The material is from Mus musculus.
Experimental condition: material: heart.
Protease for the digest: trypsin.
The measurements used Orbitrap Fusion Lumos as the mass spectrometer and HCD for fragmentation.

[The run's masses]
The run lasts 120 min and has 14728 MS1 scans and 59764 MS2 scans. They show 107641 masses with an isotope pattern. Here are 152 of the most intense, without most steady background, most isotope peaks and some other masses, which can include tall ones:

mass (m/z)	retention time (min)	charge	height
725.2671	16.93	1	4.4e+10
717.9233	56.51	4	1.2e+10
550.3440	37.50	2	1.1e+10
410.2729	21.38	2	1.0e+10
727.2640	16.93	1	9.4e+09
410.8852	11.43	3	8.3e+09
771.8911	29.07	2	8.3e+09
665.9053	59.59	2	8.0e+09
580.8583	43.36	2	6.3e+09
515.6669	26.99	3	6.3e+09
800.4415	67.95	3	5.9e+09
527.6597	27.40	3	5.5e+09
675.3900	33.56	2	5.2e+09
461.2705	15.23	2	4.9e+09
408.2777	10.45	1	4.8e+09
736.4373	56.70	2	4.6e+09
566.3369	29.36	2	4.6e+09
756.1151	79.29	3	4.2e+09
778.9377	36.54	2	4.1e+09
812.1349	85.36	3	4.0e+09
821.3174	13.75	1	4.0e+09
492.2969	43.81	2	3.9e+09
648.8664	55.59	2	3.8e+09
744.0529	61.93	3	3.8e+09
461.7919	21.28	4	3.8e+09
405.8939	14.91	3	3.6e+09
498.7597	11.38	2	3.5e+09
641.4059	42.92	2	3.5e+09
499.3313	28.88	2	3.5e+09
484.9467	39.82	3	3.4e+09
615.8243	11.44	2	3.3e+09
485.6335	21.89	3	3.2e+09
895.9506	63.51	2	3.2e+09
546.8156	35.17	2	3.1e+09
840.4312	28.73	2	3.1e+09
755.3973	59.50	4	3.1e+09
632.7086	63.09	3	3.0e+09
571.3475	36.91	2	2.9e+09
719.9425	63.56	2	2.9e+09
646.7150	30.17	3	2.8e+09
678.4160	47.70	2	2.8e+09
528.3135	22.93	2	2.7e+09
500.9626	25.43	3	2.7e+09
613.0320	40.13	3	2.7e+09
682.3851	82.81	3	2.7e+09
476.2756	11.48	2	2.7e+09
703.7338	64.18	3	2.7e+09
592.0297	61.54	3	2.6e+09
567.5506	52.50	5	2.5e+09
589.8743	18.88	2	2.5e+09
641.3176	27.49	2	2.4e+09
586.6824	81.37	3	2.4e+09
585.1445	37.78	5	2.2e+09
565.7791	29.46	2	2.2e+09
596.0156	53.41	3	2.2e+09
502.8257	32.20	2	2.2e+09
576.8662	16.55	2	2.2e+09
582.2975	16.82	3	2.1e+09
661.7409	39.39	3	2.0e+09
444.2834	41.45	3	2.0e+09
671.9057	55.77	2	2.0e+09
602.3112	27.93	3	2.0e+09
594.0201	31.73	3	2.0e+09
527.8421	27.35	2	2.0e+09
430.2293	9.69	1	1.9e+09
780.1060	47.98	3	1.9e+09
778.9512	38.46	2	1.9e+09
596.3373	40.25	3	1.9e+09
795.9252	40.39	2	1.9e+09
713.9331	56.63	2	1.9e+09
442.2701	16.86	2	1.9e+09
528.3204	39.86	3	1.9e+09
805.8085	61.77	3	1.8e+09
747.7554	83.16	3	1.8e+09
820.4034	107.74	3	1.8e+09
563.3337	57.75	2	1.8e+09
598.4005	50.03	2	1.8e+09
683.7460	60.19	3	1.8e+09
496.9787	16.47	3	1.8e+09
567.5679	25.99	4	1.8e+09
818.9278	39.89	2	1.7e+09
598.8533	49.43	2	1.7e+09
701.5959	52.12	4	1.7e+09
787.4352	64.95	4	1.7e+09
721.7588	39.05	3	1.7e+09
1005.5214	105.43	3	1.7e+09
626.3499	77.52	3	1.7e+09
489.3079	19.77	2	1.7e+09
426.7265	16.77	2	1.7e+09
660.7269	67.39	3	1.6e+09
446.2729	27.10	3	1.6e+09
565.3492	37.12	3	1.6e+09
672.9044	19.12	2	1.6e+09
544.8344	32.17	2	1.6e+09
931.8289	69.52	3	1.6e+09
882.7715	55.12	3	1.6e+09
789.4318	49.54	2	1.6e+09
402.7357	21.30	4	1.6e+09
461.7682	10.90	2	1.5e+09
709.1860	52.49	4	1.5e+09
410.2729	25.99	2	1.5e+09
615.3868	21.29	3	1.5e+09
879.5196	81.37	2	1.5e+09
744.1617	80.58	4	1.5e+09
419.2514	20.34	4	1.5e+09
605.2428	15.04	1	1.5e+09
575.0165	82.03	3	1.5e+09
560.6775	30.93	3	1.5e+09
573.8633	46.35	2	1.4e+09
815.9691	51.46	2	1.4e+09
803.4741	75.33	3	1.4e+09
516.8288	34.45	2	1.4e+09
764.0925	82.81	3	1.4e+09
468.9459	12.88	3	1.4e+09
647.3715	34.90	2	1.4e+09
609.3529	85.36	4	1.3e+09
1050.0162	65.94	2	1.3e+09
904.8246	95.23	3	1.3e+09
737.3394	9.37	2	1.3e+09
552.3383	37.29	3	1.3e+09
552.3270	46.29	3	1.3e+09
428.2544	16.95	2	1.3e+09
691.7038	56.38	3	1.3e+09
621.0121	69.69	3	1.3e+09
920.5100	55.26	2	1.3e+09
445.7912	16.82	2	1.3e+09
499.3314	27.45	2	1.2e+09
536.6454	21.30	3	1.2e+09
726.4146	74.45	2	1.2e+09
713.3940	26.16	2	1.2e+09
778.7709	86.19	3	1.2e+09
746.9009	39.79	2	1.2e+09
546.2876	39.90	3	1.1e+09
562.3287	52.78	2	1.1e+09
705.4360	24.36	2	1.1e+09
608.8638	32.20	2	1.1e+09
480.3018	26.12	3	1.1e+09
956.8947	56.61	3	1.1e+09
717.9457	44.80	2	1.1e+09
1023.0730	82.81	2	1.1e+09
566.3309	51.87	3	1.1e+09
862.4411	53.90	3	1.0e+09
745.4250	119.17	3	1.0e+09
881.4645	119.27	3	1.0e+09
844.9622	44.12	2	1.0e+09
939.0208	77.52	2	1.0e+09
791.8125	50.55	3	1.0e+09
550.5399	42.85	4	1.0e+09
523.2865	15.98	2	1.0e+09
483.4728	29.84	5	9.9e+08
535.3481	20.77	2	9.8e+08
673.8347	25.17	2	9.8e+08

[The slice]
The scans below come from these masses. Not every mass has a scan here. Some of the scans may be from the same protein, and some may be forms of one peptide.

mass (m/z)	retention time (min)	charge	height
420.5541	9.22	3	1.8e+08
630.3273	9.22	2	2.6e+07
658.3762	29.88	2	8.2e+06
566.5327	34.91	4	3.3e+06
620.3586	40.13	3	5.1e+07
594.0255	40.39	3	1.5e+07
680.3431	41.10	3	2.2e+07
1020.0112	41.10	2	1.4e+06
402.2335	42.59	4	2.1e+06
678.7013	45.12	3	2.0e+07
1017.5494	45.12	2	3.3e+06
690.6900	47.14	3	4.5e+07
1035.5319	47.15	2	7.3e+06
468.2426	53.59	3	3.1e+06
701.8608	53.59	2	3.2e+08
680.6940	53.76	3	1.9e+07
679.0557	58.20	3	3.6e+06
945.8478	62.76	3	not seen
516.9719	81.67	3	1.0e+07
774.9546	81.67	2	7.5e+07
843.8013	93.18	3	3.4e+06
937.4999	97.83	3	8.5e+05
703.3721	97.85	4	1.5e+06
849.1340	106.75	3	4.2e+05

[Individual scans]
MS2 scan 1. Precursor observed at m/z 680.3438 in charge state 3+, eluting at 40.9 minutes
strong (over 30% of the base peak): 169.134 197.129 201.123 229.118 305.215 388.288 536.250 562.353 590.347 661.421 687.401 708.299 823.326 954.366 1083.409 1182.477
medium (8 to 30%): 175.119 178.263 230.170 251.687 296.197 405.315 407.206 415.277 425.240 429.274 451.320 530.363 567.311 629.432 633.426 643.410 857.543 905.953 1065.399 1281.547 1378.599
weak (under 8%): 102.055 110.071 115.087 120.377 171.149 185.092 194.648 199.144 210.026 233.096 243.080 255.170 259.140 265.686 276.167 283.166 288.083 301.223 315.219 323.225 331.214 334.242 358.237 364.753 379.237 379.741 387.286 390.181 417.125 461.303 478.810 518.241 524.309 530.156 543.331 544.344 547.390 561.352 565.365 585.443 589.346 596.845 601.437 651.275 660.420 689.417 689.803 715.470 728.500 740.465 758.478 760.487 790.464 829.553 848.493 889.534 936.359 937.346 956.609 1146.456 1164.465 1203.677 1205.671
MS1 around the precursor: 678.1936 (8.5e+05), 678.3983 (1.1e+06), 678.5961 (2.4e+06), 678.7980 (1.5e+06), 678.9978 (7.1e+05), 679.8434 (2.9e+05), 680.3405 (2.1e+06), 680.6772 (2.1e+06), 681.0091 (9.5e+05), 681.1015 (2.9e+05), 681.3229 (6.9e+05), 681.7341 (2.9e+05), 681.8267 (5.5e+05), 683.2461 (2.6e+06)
Ranked matches:
* VEK(tmtpro)PVVEMDGDEMTR, 99%
Matched peaks: y10 = 1182.477; y9 = 1083.409; int PV-CO = 169.134; y6 = 708.299; int PV = 197.129; b3 = 661.421; y8 = 954.366; intact tag = 305.215; y7 = 823.326; int EK(tmtpro) = 562.353; y4 = 536.250; a2 = 201.123; b2 = 229.118; int PVV = 296.197; y11 = 1281.547; y12 = 1378.599; y9-H2O = 1065.399; int K(tmtpro)PV = 629.432; y1 = 175.119; int PVVE = 425.240; b5^2+ = 429.274; a3 = 633.426; y3 = 407.206; b3-H2O = 643.410; b5 = 857.543; y13^2+ = 905.953; int K(tmtpro)P = 530.363; b4^2+ = 379.741; b3^2+ = 331.214; int EK(tmtpro)-H2O = 544.344; y2 = 276.167; y5 = 651.275; int VV = 199.144; y2-NH3 = 259.140; int VV-CO = 171.149; a5 = 829.553; int K(tmtpro)PVV = 728.500; b4 = 758.478; imm E = 102.055; b6^2+ = 478.810; y10-H2O = 1164.465; int MT = 233.096; y4-H2O = 518.241; y12^2+ = 689.803; y8-H2O = 936.359; y3-NH3 = 390.181; b7^2+ = 543.331; b4-H2O = 740.465; b6 = 956.609; y8-NH3 = 937.346; int DGD = 288.083; int DGDE = 417.125

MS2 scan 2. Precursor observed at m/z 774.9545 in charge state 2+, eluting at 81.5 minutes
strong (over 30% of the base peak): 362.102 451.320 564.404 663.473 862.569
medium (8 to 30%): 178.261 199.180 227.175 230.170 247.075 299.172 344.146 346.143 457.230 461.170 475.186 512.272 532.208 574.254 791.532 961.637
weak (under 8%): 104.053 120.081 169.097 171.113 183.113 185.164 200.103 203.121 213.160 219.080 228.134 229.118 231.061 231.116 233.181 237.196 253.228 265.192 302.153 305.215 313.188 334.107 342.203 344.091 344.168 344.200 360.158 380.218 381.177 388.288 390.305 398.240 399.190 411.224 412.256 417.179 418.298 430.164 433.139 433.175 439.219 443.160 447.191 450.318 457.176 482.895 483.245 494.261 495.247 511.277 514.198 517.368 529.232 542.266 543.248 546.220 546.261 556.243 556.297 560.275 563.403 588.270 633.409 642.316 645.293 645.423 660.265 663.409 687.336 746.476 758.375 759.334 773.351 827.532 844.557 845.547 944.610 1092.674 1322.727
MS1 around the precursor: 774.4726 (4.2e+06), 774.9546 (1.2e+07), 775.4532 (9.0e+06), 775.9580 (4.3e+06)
Ranked matches:
* LIDDMVAQVLK(tmtpro), 99%
Matched peaks: y2 = 564.404; y1 = 451.320; y5 = 862.569; y3 = 663.473; int DDM = 362.102; int DDMV = 461.170; y4 = 791.532; a2 = 199.180; b4 = 457.230; int IDDM = 475.186; int IDD = 344.146; y6 = 961.637; b2 = 227.175; int DM = 247.075; int VAQ = 299.172; int DMV = 346.143; b5 = 588.270; intact tag = 305.215; imm M = 104.053; int AQ = 200.103; b3 = 342.203; int MV = 231.116; b6 = 687.336; a5 = 560.275; int VL = 213.160; int DM-CO = 219.080; y5-NH3 = 845.547; int MV-CO = 203.121; int MVA = 302.153; int DD = 231.061; int DMVA = 417.179; y9 = 1322.727; b4-H2O = 439.219; y7 = 1092.674; b7 = 758.375; int ID = 229.118; int AQVL = 412.256; int VA = 171.113; int QV = 228.134; y6-NH3 = 944.610; int VL-CO = 185.164; int VAQV = 398.240

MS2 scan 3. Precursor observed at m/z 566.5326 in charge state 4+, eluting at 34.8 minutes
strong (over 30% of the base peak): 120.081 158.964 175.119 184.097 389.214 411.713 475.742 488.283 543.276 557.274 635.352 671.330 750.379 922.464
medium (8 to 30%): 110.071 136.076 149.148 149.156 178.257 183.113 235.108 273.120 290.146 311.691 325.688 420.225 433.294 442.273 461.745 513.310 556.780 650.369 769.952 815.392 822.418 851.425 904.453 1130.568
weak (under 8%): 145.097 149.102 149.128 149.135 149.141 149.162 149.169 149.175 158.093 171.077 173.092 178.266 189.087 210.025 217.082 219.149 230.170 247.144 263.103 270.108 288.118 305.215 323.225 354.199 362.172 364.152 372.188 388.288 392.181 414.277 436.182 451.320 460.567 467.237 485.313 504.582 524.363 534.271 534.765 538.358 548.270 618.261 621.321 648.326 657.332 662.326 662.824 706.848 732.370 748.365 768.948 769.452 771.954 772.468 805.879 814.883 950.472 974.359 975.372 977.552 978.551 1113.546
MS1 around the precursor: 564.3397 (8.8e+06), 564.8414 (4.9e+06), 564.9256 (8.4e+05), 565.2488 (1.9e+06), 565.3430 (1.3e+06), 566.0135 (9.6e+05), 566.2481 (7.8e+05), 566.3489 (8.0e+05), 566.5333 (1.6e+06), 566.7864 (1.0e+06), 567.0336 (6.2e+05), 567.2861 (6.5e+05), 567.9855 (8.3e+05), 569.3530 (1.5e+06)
Ranked matches:
* (tmtpro)-HAHGDQYK(succ)ATDFVVDR, 90%
Matched peaks: b6^2+ = 475.742; y5 = 635.352; b7^2+ = 557.274; y3 = 389.214; y4 = 488.283; y1 = 175.119; b5^2+ = 411.713; y6 = 750.379; b8^2+ = 671.330; imm F = 120.081; y8 = 922.464; y7 = 851.425; b2 = 513.310; b1 = 442.273; b3 = 650.369; b5 = 822.418; y8-H2O = 904.453; imm Y = 136.076; b3^2+ = 325.688; y2 = 290.146; imm H = 110.071; y2-NH3 = 273.120; int DF-CO = 235.108; b11^2+ isotope = 815.392; b7 = 1113.546; int FV-CO = 219.149; b6 = 950.472; b7-H2O^2+ = 548.270; y1-NH3 = 158.093; b9^2+ = 706.848; int DF = 263.103; b11-H2O^2+ = 805.879; b4^2+ = 354.199; b11^2+ = 814.883; y3-NH3 = 372.188; int TDF = 364.152; int TD = 217.082; b8-H2O^2+ isotope = 662.824; int DFV = 362.172; a1 = 414.277; y6-H2O = 732.370; intact tag = 305.215; int AT = 173.092; b10-H2O^2+ = 748.365; int ATD-H2O = 270.108; int AT-CO = 145.097; int FV = 247.144; int TD-CO = 189.087; b8-H2O^2+ = 662.326; int ATD = 288.118; int YK(succ) = 392.181; a2 = 485.313

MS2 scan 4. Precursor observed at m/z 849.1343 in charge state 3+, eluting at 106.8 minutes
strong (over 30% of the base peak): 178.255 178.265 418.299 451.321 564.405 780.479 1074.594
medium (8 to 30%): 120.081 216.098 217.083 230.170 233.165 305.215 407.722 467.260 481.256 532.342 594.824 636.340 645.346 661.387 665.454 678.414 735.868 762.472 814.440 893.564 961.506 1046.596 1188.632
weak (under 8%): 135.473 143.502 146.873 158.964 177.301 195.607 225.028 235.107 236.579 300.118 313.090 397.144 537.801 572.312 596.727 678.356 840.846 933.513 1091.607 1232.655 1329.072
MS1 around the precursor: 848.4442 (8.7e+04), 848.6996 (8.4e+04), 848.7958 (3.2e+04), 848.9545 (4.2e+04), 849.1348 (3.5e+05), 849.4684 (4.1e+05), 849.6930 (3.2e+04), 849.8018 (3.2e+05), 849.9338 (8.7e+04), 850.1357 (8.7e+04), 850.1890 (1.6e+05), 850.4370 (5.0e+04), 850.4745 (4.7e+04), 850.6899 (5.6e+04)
Ranked matches:
* (tmtpro)-LNEH(ox)FLNTTDFLDTIK(tmtpro), 90%
Matched peaks: y1 = 451.321; b1 = 418.299; y4 = 780.479; b6 = 1074.594; y2 = 564.405; b5 = 961.506; y3 = 665.454; b4^2+ = 407.722; b7 = 1188.632; b5^2+ = 481.256; b4 = 814.440; imm F = 120.081; intact tag = 305.215; b3 = 661.387; b2 = 532.342; b7^2+ = 594.824; int NT = 216.098; y5 = 893.564; y4-H2O = 762.472; a6 = 1046.596; int TD = 217.083; b8^2+ = 645.346; b8-H2O^2+ = 636.340; a5 = 933.513; b6^2+ = 537.801

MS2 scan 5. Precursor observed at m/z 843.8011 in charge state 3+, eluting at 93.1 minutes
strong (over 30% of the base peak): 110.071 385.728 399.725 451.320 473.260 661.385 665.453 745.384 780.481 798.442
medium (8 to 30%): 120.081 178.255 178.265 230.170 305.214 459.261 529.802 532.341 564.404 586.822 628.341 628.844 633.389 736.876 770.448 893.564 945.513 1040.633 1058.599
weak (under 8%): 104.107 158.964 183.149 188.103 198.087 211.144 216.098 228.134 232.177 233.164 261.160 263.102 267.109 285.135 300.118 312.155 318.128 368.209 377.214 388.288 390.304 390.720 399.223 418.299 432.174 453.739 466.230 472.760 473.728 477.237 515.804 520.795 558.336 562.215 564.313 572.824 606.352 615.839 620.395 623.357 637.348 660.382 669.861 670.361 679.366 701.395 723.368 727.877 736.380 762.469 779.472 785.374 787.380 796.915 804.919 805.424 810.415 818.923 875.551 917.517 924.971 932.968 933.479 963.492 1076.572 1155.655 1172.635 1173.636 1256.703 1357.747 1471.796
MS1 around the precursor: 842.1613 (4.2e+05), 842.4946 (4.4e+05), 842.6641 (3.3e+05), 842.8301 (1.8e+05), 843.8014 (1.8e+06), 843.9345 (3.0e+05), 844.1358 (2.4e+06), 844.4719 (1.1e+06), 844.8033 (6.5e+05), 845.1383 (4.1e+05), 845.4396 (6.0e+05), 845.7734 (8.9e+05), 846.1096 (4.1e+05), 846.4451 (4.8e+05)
Against scan 4, this peptide measures about 16.00 Da lighter. Shared peaks include scan 4's b1, b2, b3, y1, y2, y3, y4 and y5. Moved by the same mass, divided by the ion's charge: that scan's b4 to 798.442, b4^2+ to 399.725, b5 to 945.513, b5^2+ to 473.260, b6 to 1058.599.
Ranked matches:
* (tmtpro)-LNEHFLNTTDFLDTIK(tmtpro), 99%
Matched peaks: b4^2+ = 399.725; b3 = 661.385; y1 = 451.320; b5^2+ = 473.260; b10^2+ = 745.384; y4 = 780.481; imm H = 110.071; b4 = 798.442; y3 = 665.453; y2 = 564.404; b7^2+ = 586.822; imm F = 120.081; y5 = 893.564; b5 = 945.513; b6^2+ = 529.802; b10-NH3^2+ = 736.876; a4 = 770.448; b8-H2O^2+ isotope = 628.844; intact tag = 305.214; b2 = 532.341; y6 = 1040.633; b8-H2O^2+ = 628.341; b6 = 1058.599; a3 = 633.389; b1 = 418.299; a5 = 917.517; b8^2+ = 637.348; y8 = 1256.703; b10-H2O^2+ = 736.380; int FL-CO = 233.164; y4-H2O = 762.469; y7 = 1155.655; int FL = 261.160; int NT = 216.098; int DF = 263.102; int HF = 285.135; b11^2+ = 818.923; int LN = 228.134; b7 isotope = 1173.636; b7 = 1172.635; y5-H2O = 875.551; y9 = 1357.747; int EH = 267.109; int NT-CO = 188.103; a1 = 390.304; int TDFL = 477.237; b4-H2O^2+ = 390.720; int NTTD = 432.174; b13^2+ = 932.968; int NT-H2O = 198.087; int TTD = 318.128; y10 = 1471.796; int TTD-H2O = 300.118; b6-H2O^2+ = 520.795

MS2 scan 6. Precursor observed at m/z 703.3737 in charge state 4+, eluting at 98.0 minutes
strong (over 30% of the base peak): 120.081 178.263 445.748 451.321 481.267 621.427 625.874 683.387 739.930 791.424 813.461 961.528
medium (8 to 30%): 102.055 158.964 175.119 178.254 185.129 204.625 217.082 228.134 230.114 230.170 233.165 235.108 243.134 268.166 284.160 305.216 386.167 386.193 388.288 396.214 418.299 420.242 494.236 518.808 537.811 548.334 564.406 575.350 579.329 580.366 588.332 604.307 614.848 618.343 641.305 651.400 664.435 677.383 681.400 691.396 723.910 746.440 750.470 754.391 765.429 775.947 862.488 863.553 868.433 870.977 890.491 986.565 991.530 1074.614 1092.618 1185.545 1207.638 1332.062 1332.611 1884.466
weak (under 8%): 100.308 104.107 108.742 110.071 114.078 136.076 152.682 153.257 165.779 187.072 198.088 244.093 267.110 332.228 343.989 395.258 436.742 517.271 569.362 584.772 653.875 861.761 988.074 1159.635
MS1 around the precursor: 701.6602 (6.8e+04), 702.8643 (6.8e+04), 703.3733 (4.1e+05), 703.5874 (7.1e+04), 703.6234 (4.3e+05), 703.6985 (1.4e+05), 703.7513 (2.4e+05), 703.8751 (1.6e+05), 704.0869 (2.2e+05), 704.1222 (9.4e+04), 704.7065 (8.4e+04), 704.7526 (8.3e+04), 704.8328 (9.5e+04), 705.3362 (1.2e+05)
Ranked matches:
* LNEHFLNTTDFLDTIK(tmtpro)SNLDR, 99%
Matched peaks: y9^2+ = 683.387; imm F = 120.081; y10^2+ = 739.930; y8^2+ = 625.874; y11^2+ = 813.461; intact tag = 305.216; y12^2+ = 870.977; b5 = 641.305; y6^2+ = 518.808; b6 = 754.391; y7^2+ = 575.350; b7 = 868.433; y1 = 175.119; b10 = 1185.545; imm E = 102.055; b4 = 494.236; b2 = 228.134; y5 = 604.307; y4 = 517.271; b10-NH3^2+ = 584.772; imm H = 110.071

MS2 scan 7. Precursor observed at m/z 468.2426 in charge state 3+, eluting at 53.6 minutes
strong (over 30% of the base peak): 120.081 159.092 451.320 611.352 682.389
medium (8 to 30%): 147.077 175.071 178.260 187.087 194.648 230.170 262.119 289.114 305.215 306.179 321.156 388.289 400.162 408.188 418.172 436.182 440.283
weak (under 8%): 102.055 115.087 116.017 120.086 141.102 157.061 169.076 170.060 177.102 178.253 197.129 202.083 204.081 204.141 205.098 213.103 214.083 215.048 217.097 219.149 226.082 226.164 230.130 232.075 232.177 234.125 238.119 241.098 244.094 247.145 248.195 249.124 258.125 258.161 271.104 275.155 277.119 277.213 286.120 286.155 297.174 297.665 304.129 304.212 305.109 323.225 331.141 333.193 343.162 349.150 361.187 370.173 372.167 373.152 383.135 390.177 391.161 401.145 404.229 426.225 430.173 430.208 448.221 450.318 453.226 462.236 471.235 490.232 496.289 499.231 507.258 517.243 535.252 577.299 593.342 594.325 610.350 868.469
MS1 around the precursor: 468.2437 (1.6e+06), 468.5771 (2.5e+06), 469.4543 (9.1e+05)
Ranked matches:
* SSGGFVWAC(cam)K(tmtpro), 99%
Matched peaks: imm W = 159.092; y1 = 451.320; y2 = 611.352; y3 = 682.389; imm F = 120.081; intact tag = 305.215; y2^2+ = 306.179; a2 = 147.077; int GGF = 262.119; a5 = 408.188; b5-H2O = 418.172; b5 = 436.182; b2 = 175.071; b4 = 289.114; y2-NH3^2+ = 297.665; y4 = 868.469; b6-H2O = 517.243; b4-H2O = 271.104; int SGGF = 349.150; int VW = 286.155; b6 = 535.252; int WA-CO = 230.130; int GF-CO = 177.102; int FV-CO = 219.149; b3-H2O = 214.083; int WA = 258.125; a6 = 507.258; int GGFV = 361.187; p-H2O^3+ = 462.236; b2-H2O = 157.061; int AC(cam)-CO = 204.081; y2-NH3 = 594.325; y1^2+ = 226.164; y4-NH3^2+ = 426.225; int SGG = 202.083; int VW-CO = 258.161; int GF = 205.098; int FV = 247.145; y2-H2O = 593.342; int AC(cam) = 232.075

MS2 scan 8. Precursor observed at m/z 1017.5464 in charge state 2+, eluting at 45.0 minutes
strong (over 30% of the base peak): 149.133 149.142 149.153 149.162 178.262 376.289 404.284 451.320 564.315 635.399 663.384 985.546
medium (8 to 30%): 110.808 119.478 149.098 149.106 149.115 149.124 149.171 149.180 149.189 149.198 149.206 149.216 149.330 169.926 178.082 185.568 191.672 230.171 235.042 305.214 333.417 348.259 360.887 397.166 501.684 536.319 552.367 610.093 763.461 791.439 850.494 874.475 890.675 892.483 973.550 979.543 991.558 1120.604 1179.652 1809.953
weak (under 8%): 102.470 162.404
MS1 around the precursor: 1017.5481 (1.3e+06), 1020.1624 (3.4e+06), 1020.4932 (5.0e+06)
Ranked matches:
* (tmtpro)-VC(cam)VQTVESGAM(ox)TK(tmtpro), 99%
Matched peaks: p-CH4SO^2+ = 985.546; b1 = 404.284; a1 = 376.289; y1 = 451.320; b3 = 663.384; b2 = 564.315; b6-H2O = 973.550; b4 = 791.439; intact tag = 305.214; b6 = 991.558; b5 = 892.483; y2 = 552.367; y6-CH4SO = 850.494; b7 = 1120.604; y7-CH4SO = 979.543; y9-CH4SO = 1179.652; b5-H2O = 874.475; a2 = 536.319; y5-CH4SO = 763.461

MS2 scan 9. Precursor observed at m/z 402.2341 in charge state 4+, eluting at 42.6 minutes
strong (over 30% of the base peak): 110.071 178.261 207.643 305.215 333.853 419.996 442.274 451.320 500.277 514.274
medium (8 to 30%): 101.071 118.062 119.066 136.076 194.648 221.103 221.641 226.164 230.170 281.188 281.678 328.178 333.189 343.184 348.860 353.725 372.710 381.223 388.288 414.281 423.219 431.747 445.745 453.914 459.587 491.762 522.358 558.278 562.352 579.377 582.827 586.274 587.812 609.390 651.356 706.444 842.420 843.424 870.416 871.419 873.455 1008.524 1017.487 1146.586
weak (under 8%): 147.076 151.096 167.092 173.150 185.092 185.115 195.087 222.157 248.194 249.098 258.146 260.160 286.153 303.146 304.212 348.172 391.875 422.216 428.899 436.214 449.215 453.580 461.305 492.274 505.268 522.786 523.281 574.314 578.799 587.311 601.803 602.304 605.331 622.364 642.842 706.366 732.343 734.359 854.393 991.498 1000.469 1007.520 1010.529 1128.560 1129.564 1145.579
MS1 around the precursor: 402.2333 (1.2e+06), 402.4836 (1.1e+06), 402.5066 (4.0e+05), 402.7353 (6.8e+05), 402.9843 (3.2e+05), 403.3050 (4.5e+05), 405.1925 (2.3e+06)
Ranked matches:
* (tmtpro)-HYREHQK(tmtpro), 99%
Matched peaks: y1 = 451.320; imm H = 110.071; intact tag = 305.215; b5^2+ = 514.274; b1 = 442.274; b4^2+ = 445.745; imm Y = 136.076; imm Q = 101.071; b3^2+ = 381.223; b1^2+ = 221.641; b5^3+ = 343.184; y1^2+ = 226.164; y2-NH3 = 562.352; int YREH = 586.274; b3-NH3^2+ = 372.710; b4-NH3 = 873.455; y2-NH3^2+ = 281.678; y6^2+ = 582.827; a1 = 414.281; y2 = 579.377; y6-NH3^2+ = 574.314; b2 = 605.331; b5-H2O^2+ = 505.268; int YRE = 449.215

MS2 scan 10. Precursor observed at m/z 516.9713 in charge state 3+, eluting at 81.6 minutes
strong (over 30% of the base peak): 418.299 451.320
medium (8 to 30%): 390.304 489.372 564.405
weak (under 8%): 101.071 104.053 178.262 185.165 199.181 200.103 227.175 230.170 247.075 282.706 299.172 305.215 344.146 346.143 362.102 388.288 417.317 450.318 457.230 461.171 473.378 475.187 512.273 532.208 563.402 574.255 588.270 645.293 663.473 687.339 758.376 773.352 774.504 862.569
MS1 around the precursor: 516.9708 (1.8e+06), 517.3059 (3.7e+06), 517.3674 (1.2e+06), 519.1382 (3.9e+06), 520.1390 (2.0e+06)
Same neutral mass as scan 2, at another charge and at about the same time. The peaks in common include scan 2's b4, b5, b6, b7, y1, y2, y3 and y5.
Ranked matches:
* LIDDMVAQVLK(tmtpro), 99%
Matched peaks: y1 = 451.320; y2 = 564.405; a2 = 199.181; y3 = 663.473; int DDM = 362.102; intact tag = 305.215; int DDMV = 461.171; b5 = 588.270; b6 = 687.339; int IDDM = 475.187; b4 = 457.230; b2 = 227.175; imm Q = 101.071; imm M = 104.053; int DMV = 346.143; int IDD = 344.146; int VAQ = 299.172; y2^2+ = 282.706; y5 = 862.569; y4-NH3 = 774.504; b7 = 758.376

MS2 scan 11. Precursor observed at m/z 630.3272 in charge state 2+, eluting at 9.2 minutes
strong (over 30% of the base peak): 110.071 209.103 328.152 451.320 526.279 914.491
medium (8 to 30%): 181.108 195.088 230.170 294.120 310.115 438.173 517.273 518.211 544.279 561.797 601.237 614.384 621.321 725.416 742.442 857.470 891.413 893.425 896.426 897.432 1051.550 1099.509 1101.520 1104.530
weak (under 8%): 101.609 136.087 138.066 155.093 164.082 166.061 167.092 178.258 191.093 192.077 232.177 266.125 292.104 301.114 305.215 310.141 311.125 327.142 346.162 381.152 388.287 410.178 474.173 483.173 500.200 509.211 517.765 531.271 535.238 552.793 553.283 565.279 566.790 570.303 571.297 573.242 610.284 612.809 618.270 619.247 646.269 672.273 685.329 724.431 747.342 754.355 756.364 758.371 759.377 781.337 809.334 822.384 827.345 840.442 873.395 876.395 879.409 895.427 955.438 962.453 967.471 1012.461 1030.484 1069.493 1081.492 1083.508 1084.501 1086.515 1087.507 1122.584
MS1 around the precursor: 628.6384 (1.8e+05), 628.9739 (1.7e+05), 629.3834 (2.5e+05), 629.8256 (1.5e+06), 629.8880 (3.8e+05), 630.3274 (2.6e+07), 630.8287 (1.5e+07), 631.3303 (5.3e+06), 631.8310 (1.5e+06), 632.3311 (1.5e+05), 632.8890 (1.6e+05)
Ranked matches:
* HAHGDQYK(tmtpro), 99%
Matched peaks: y6^2+ = 526.279; b3-H2O = 328.152; y5 = 914.491; b2 = 209.103; imm H = 110.071; y1 = 451.320; y2 = 614.384; y3 = 742.442; y6 = 1051.550; a2 = 181.108; y4 = 857.470; int HG = 195.088; int HGD = 310.115; b5 = 518.211; y7^2+ = 561.797; y3-NH3 = 725.416; int HGDQ = 438.173; p-H2O^2+ = 621.321; y6-H2O^2+ = 517.273; b6 = 646.269; b7 = 809.334; intact tag = 305.215; b3 = 346.162; y3-H2O = 724.431; int AHGD = 381.152; y7 = 1122.584; y6-NH3^2+ = 517.765; a7 = 781.337; b5-H2O = 500.200; int AHG = 266.125; int GDQ = 301.114; a6 = 618.270; y4-NH3 = 840.442; y7-H2O^2+ = 552.793; int HG-CO = 167.092; b2-H2O = 191.093; y7-NH3^2+ = 553.283

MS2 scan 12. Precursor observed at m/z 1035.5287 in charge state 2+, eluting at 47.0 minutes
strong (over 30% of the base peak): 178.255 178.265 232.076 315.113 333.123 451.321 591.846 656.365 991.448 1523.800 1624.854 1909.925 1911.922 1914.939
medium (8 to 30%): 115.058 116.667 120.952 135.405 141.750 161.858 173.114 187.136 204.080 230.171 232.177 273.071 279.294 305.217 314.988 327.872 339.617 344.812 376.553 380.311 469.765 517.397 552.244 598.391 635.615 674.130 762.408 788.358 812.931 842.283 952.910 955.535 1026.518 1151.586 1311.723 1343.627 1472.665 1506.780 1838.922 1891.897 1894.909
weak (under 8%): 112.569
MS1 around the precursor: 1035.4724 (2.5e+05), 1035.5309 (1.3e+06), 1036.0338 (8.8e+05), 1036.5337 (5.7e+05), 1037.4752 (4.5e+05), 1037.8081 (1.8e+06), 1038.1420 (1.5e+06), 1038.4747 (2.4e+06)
Ranked matches:
* C(cam)ATITPDEARVEEFK(tmtpro), 99%
Matched peaks: b3 = 333.123; y10 = 1523.800; b3-H2O = 315.113; b2 = 232.076; y8^2+ = 656.365; y11 = 1624.854; y7^2+ = 591.846; y1 = 451.321; a2 = 204.080; b13 = 1472.665; y8 = 1311.723; y2 = 598.391; y5 = 955.535; y10-NH3 = 1506.780; p-H2O^2+ = 1026.518; y11^2+ = 812.931; y10^2+ = 762.408; b12 = 1343.627; intact tag = 305.217

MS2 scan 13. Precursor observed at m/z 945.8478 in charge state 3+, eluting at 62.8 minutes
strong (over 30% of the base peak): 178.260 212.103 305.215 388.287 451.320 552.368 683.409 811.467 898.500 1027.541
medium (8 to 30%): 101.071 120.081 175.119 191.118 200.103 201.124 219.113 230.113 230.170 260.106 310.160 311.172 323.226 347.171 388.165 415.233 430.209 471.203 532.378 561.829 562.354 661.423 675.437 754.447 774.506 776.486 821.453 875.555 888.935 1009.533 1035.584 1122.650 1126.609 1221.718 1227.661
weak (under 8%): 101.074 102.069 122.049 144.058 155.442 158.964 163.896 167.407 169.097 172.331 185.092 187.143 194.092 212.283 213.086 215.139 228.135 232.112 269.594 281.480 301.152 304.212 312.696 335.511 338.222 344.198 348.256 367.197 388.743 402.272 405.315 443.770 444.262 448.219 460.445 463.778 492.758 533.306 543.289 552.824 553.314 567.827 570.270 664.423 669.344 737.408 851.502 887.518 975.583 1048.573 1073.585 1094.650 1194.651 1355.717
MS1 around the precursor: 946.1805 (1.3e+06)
Ranked matches:
* FAQTLEK(tmtpro)VC(cam)VQTVESGAMTK(tmtpro), 99%
Matched peaks: y1 = 451.320; y2 = 552.368; y7 = 1027.541; y6 = 898.500; y3 = 683.409; y5 = 811.467; intact tag = 305.215; int QT-H2O = 212.103; b7 = 1122.650; b8 = 1221.718; int VC(cam) = 260.106; int EK(tmtpro) = 562.354; imm F = 120.081; y4 = 754.447; int EK(tmtpro)V = 661.423; a2 = 191.118; y9 = 1227.661; b2 = 219.113; imm Q = 101.071; b3 = 347.171; y8 = 1126.609; y7-H2O = 1009.533; int C(cam)VQ = 388.165; b4-H2O = 430.209; b7^2+ = 561.829; int LEK(tmtpro) = 675.437; int TLEK(tmtpro) = 776.486; int QT = 230.113; int K(tmtpro)V = 532.378; int LEK(tmtpro)V = 774.506; int TV = 201.124; int EK(tmtpro)VC(cam) = 821.453; int AQ = 200.103; b4 = 448.219; int VC(cam)-CO = 232.112; int TL = 215.139; int AQT = 301.152; y10 = 1355.717; b5-H2O = 543.289; a7 = 1094.650; b7-H2O^2+ = 552.824; int TL-CO = 187.143; y16^2+ = 1194.651; int VQ = 228.135; b7-NH3^2+ = 553.314

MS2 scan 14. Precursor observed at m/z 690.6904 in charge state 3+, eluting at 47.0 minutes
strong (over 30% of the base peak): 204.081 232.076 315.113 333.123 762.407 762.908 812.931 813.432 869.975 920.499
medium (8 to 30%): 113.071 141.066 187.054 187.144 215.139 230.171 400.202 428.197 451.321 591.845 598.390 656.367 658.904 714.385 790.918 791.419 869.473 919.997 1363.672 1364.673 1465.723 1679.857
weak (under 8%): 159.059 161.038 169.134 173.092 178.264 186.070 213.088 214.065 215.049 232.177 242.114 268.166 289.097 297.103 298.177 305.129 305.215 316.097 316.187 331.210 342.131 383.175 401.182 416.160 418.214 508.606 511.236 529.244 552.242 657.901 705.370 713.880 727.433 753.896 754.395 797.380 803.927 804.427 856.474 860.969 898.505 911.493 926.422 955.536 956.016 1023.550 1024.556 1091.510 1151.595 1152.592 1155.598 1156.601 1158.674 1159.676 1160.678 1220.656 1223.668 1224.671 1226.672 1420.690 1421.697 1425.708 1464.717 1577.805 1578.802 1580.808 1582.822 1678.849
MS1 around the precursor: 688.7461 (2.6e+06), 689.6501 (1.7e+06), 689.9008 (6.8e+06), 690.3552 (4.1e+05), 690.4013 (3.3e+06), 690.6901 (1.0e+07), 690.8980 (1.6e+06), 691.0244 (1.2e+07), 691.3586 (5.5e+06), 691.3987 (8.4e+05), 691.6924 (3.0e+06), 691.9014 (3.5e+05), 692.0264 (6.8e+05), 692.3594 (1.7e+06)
The same neutral mass as scan 12, at another charge and at about the same time. The peaks in common include that scan's b3, y1, y2, y5, y7^2+, y8^2+, y10^2+ and y11^2+.
Ranked matches:
* C(cam)ATITPDEARVEEFK(tmtpro), 99%
Matched peaks: y10^2+ isotope = 762.908; y10^2+ = 762.407; y11^2+ isotope = 813.432; a2 = 204.081; b3 = 333.123; b3-H2O = 315.113; b2 = 232.076; y11^2+ = 812.931; y12^2+ isotope = 869.975; y8^2+ = 656.367; y13^2+ = 919.997; y7^2+ = 591.845; y12^2+ = 869.473; int TI-CO = 187.144; y1 = 451.321; int TI = 215.139; y2 = 598.390; b4-H2O = 428.197; y9^2+ isotope = 714.385; y9^2+ = 713.880; y5 = 955.536; int TIT = 316.187; y3 = 727.433; int AT = 173.092; y4 = 856.474; intact tag = 305.215; y11-H2O^2+ isotope = 804.427; y10-NH3^2+ isotope = 754.395; b5-H2O = 529.244; y10-NH3^2+ = 753.896; y11-H2O^2+ = 803.927; b2-H2O = 214.065; int TIT-H2O = 298.177; y9-NH3^2+ = 705.370; int PD = 213.088; int PDE = 342.131; a3 = 305.129

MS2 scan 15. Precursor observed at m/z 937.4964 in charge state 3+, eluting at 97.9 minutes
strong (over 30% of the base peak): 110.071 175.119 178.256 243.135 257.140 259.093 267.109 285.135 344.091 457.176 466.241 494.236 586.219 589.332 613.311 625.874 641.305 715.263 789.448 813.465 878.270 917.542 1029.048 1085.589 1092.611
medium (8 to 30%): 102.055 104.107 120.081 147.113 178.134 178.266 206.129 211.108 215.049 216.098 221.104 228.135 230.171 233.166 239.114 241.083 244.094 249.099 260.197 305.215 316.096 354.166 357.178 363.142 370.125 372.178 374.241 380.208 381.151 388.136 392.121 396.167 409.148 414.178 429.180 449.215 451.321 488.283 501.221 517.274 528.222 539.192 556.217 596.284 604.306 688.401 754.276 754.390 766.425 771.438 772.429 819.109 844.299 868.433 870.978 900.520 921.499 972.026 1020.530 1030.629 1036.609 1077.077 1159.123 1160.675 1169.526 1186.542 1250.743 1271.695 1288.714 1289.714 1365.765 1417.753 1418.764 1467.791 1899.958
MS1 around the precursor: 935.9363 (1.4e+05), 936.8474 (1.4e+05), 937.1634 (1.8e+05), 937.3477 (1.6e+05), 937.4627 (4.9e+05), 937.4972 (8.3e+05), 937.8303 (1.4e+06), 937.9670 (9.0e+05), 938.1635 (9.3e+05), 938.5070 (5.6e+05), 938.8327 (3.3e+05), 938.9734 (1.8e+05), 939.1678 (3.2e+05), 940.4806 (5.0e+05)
Same neutral mass as scan 6, in a different charge state and at about the same time. Shared peaks include scan 6's b6, b7, y1, y4, y5, y8^2+, y11^2+ and y12^2+.
Ranked matches:
* LNEHFLNTTDFLDTIK(tmtpro)SNLDR, 99%
Matched peaks: imm H = 110.071; b4 = 494.236; y1 = 175.119; b5 = 641.305; y8^2+ = 625.874; a5 = 613.311; a4 = 466.241; y16^2+ = 1085.589; y11^2+ = 813.465; y15^2+ = 1029.048; y5 = 604.306; b2 = 228.135; y17^2+ = 1159.123; b6 = 754.390; y14^2+ = 972.026; y9 = 1365.765; imm F = 120.081; int EHF = 414.178; int NEH = 381.151; y13^2+ = 921.499; y15-NH3^2+ = 1020.530; y12^2+ = 870.978; y6 = 1036.609; b3 = 357.178; y8 = 1250.743; int EHF-H2O = 396.167; y16-NH3^2+ = 1077.077; int NEH-H2O = 363.142; int NEHF = 528.222; imm E = 102.055; b7 = 868.433; intact tag = 305.215; y4 = 517.274; b2-NH3 = 211.108

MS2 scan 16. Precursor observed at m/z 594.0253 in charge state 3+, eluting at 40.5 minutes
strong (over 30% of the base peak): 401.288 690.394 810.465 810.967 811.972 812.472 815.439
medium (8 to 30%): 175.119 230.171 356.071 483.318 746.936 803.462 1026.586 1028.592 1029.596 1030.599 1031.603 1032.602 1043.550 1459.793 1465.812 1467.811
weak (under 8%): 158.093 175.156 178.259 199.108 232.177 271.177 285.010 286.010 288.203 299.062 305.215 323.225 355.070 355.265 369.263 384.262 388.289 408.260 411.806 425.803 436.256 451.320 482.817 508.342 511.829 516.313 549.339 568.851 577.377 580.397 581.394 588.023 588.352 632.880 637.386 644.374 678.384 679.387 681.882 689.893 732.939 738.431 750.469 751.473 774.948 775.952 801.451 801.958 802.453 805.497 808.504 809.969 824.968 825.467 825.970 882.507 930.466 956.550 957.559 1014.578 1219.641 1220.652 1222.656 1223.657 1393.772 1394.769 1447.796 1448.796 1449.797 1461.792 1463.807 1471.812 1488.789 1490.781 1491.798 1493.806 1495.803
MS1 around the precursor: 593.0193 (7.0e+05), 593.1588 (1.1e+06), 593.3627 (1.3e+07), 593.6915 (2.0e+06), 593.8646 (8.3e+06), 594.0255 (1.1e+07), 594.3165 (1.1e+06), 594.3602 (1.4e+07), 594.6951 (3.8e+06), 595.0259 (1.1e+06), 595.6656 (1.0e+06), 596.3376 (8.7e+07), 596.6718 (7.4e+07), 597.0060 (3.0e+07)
Ranked matches:
* (tmtpro)-K(tmtpro)LDGNQDLIR, 99%
Matched peaks: y7 = 815.439; y3 = 401.288; b7^2+ = 690.394; y1 = 175.119; b3^2+ = 483.318; b8^2+ = 746.936; y9 = 1043.550; intact tag = 305.215; b1^2+ = 369.263; y8 = 930.466; b2^2+ = 425.803; b5^2+ = 568.851; y2 = 288.203; y2-NH3 = 271.177; p-NH3^3+ = 588.352; y4 = 516.313; b7-NH3^2+ = 681.882; b4^2+ = 511.829; y1-NH3 = 158.093; p-H2O^3+ = 588.023; y5 = 644.374; b6^2+ = 632.880; y3-NH3 = 384.262

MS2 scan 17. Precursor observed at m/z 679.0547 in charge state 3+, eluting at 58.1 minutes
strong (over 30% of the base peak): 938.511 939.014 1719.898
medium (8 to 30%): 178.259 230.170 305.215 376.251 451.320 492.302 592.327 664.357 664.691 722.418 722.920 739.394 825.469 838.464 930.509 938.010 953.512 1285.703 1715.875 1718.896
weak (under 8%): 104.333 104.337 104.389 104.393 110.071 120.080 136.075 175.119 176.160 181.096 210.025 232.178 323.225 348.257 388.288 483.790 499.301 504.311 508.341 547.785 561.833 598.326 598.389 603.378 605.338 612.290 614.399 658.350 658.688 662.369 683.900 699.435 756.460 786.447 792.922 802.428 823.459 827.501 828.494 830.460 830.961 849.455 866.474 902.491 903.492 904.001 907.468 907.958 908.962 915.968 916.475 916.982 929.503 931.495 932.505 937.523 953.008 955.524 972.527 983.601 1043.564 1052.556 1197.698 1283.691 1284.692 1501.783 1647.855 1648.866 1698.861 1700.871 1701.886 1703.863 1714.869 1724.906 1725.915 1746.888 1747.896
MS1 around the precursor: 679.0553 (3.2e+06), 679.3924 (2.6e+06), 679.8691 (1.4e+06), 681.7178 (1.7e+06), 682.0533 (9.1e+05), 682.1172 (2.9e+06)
Ranked matches:
* (tmtpro)-ATDFVVDRAGTFK(tmtpro), 99%
Matched peaks: b3 = 592.327; y10^2+ isotope = 722.920; y6^2+ = 492.302; y1 = 451.320; y10^2+ = 722.418; b4 = 739.394; b1 = 376.251; intact tag = 305.215; b5 = 838.464; y5 = 827.501; y4 = 756.460; b7 = 1052.556; imm F = 120.080; y2 = 598.389; a1 = 348.257; y6 = 983.601; y12^2+ = 830.460; b12^2+ = 792.922; b6 = 937.523; y3 = 699.435; y6-NH3^2+ = 483.790; y8 = 1197.698

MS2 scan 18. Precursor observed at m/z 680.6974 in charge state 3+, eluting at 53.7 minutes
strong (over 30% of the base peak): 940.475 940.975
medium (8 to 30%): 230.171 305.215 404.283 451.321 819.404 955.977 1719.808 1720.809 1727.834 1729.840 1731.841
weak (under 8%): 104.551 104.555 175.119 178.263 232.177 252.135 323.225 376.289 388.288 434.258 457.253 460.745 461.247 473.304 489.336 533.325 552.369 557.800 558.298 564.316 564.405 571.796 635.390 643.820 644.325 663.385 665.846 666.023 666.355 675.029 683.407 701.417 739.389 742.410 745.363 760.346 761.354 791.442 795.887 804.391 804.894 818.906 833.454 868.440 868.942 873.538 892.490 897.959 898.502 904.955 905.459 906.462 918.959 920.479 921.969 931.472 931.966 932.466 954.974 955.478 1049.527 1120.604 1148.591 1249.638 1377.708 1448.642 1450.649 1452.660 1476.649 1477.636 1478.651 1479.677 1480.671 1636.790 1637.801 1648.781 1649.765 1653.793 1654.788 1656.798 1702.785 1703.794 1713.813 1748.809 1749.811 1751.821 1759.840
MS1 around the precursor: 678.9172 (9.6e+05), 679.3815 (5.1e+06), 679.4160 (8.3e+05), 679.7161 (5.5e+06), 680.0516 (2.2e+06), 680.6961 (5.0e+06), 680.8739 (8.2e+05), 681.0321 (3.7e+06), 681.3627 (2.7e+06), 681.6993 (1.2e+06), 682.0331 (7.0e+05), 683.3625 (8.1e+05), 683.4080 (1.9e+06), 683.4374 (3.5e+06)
Ranked matches: no confident match

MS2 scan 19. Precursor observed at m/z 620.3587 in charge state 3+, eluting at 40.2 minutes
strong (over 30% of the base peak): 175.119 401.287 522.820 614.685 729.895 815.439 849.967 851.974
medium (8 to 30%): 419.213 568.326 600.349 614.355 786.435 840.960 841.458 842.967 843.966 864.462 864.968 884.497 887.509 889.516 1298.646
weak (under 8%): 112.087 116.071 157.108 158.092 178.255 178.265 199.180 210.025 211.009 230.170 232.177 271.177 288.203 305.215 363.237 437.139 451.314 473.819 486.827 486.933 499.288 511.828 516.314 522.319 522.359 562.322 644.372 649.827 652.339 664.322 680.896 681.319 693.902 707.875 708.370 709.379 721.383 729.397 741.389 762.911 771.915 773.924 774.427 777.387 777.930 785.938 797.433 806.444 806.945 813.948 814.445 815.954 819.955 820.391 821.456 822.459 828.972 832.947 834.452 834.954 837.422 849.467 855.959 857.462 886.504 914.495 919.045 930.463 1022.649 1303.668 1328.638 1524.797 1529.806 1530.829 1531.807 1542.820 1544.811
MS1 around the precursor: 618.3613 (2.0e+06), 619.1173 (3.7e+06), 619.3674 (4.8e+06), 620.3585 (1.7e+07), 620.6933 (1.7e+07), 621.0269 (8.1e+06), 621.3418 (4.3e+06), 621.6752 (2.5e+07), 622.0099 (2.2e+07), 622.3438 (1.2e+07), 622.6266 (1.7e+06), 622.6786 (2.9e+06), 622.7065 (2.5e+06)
Ranked matches: unidentified

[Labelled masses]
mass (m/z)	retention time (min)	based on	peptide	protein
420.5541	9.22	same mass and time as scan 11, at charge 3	HAHGDQYK(tmtpro)	Idh2
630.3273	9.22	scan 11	HAHGDQYK(tmtpro)	Idh2
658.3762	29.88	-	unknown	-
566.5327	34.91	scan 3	(tmtpro)-HAHGDQYK(succ)ATDFVVDR	Idh2
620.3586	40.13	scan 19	unknown	-
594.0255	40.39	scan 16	(tmtpro)-K(tmtpro)LDGNQDLIR	Idh2
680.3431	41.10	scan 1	VEK(tmtpro)PVVEMDGDEMTR	Idh2
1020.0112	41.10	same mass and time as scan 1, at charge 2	VEK(tmtpro)PVVEMDGDEMTR	Idh2
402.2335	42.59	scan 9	(tmtpro)-HYREHQK(tmtpro)	Idh2
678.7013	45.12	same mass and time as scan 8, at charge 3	(tmtpro)-VC(cam)VQTVESGAM(ox)TK(tmtpro)	Idh2
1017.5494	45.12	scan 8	(tmtpro)-VC(cam)VQTVESGAM(ox)TK(tmtpro)	Idh2
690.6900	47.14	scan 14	C(cam)ATITPDEARVEEFK(tmtpro)	Idh2
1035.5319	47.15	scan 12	C(cam)ATITPDEARVEEFK(tmtpro)	Idh2
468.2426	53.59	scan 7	SSGGFVWAC(cam)K(tmtpro)	Idh2
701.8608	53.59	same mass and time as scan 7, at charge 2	SSGGFVWAC(cam)K(tmtpro)	Idh2
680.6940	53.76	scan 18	unknown	-
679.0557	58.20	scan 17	(tmtpro)-ATDFVVDRAGTFK(tmtpro)	Idh2
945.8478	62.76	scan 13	FAQTLEK(tmtpro)VC(cam)VQTVESGAMTK(tmtpro)	Idh2
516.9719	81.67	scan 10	LIDDMVAQVLK(tmtpro)	Idh2
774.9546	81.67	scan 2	LIDDMVAQVLK(tmtpro)	Idh2
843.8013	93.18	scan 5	(tmtpro)-LNEHFLNTTDFLDTIK(tmtpro)	Idh2
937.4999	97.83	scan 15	LNEHFLNTTDFLDTIK(tmtpro)SNLDR	Idh2
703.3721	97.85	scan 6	LNEHFLNTTDFLDTIK(tmtpro)SNLDR	Idh2
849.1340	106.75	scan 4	(tmtpro)-LNEH(ox)FLNTTDFLDTIK(tmtpro)	Idh2

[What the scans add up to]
- Scans 1, 2, 3, 4, 5, 6, 7, 8, 9, 10, 11, 12, 13, 14, 15, 16 and 17: 13 peptides of Isocitrate dehydrogenase [NADP], mitochondrial (Idh2, P54071). These scans cover residues 46-60, 113-127, 173-193, 289-309, 354-360, 384-413 and 427-447 of its 452 residues.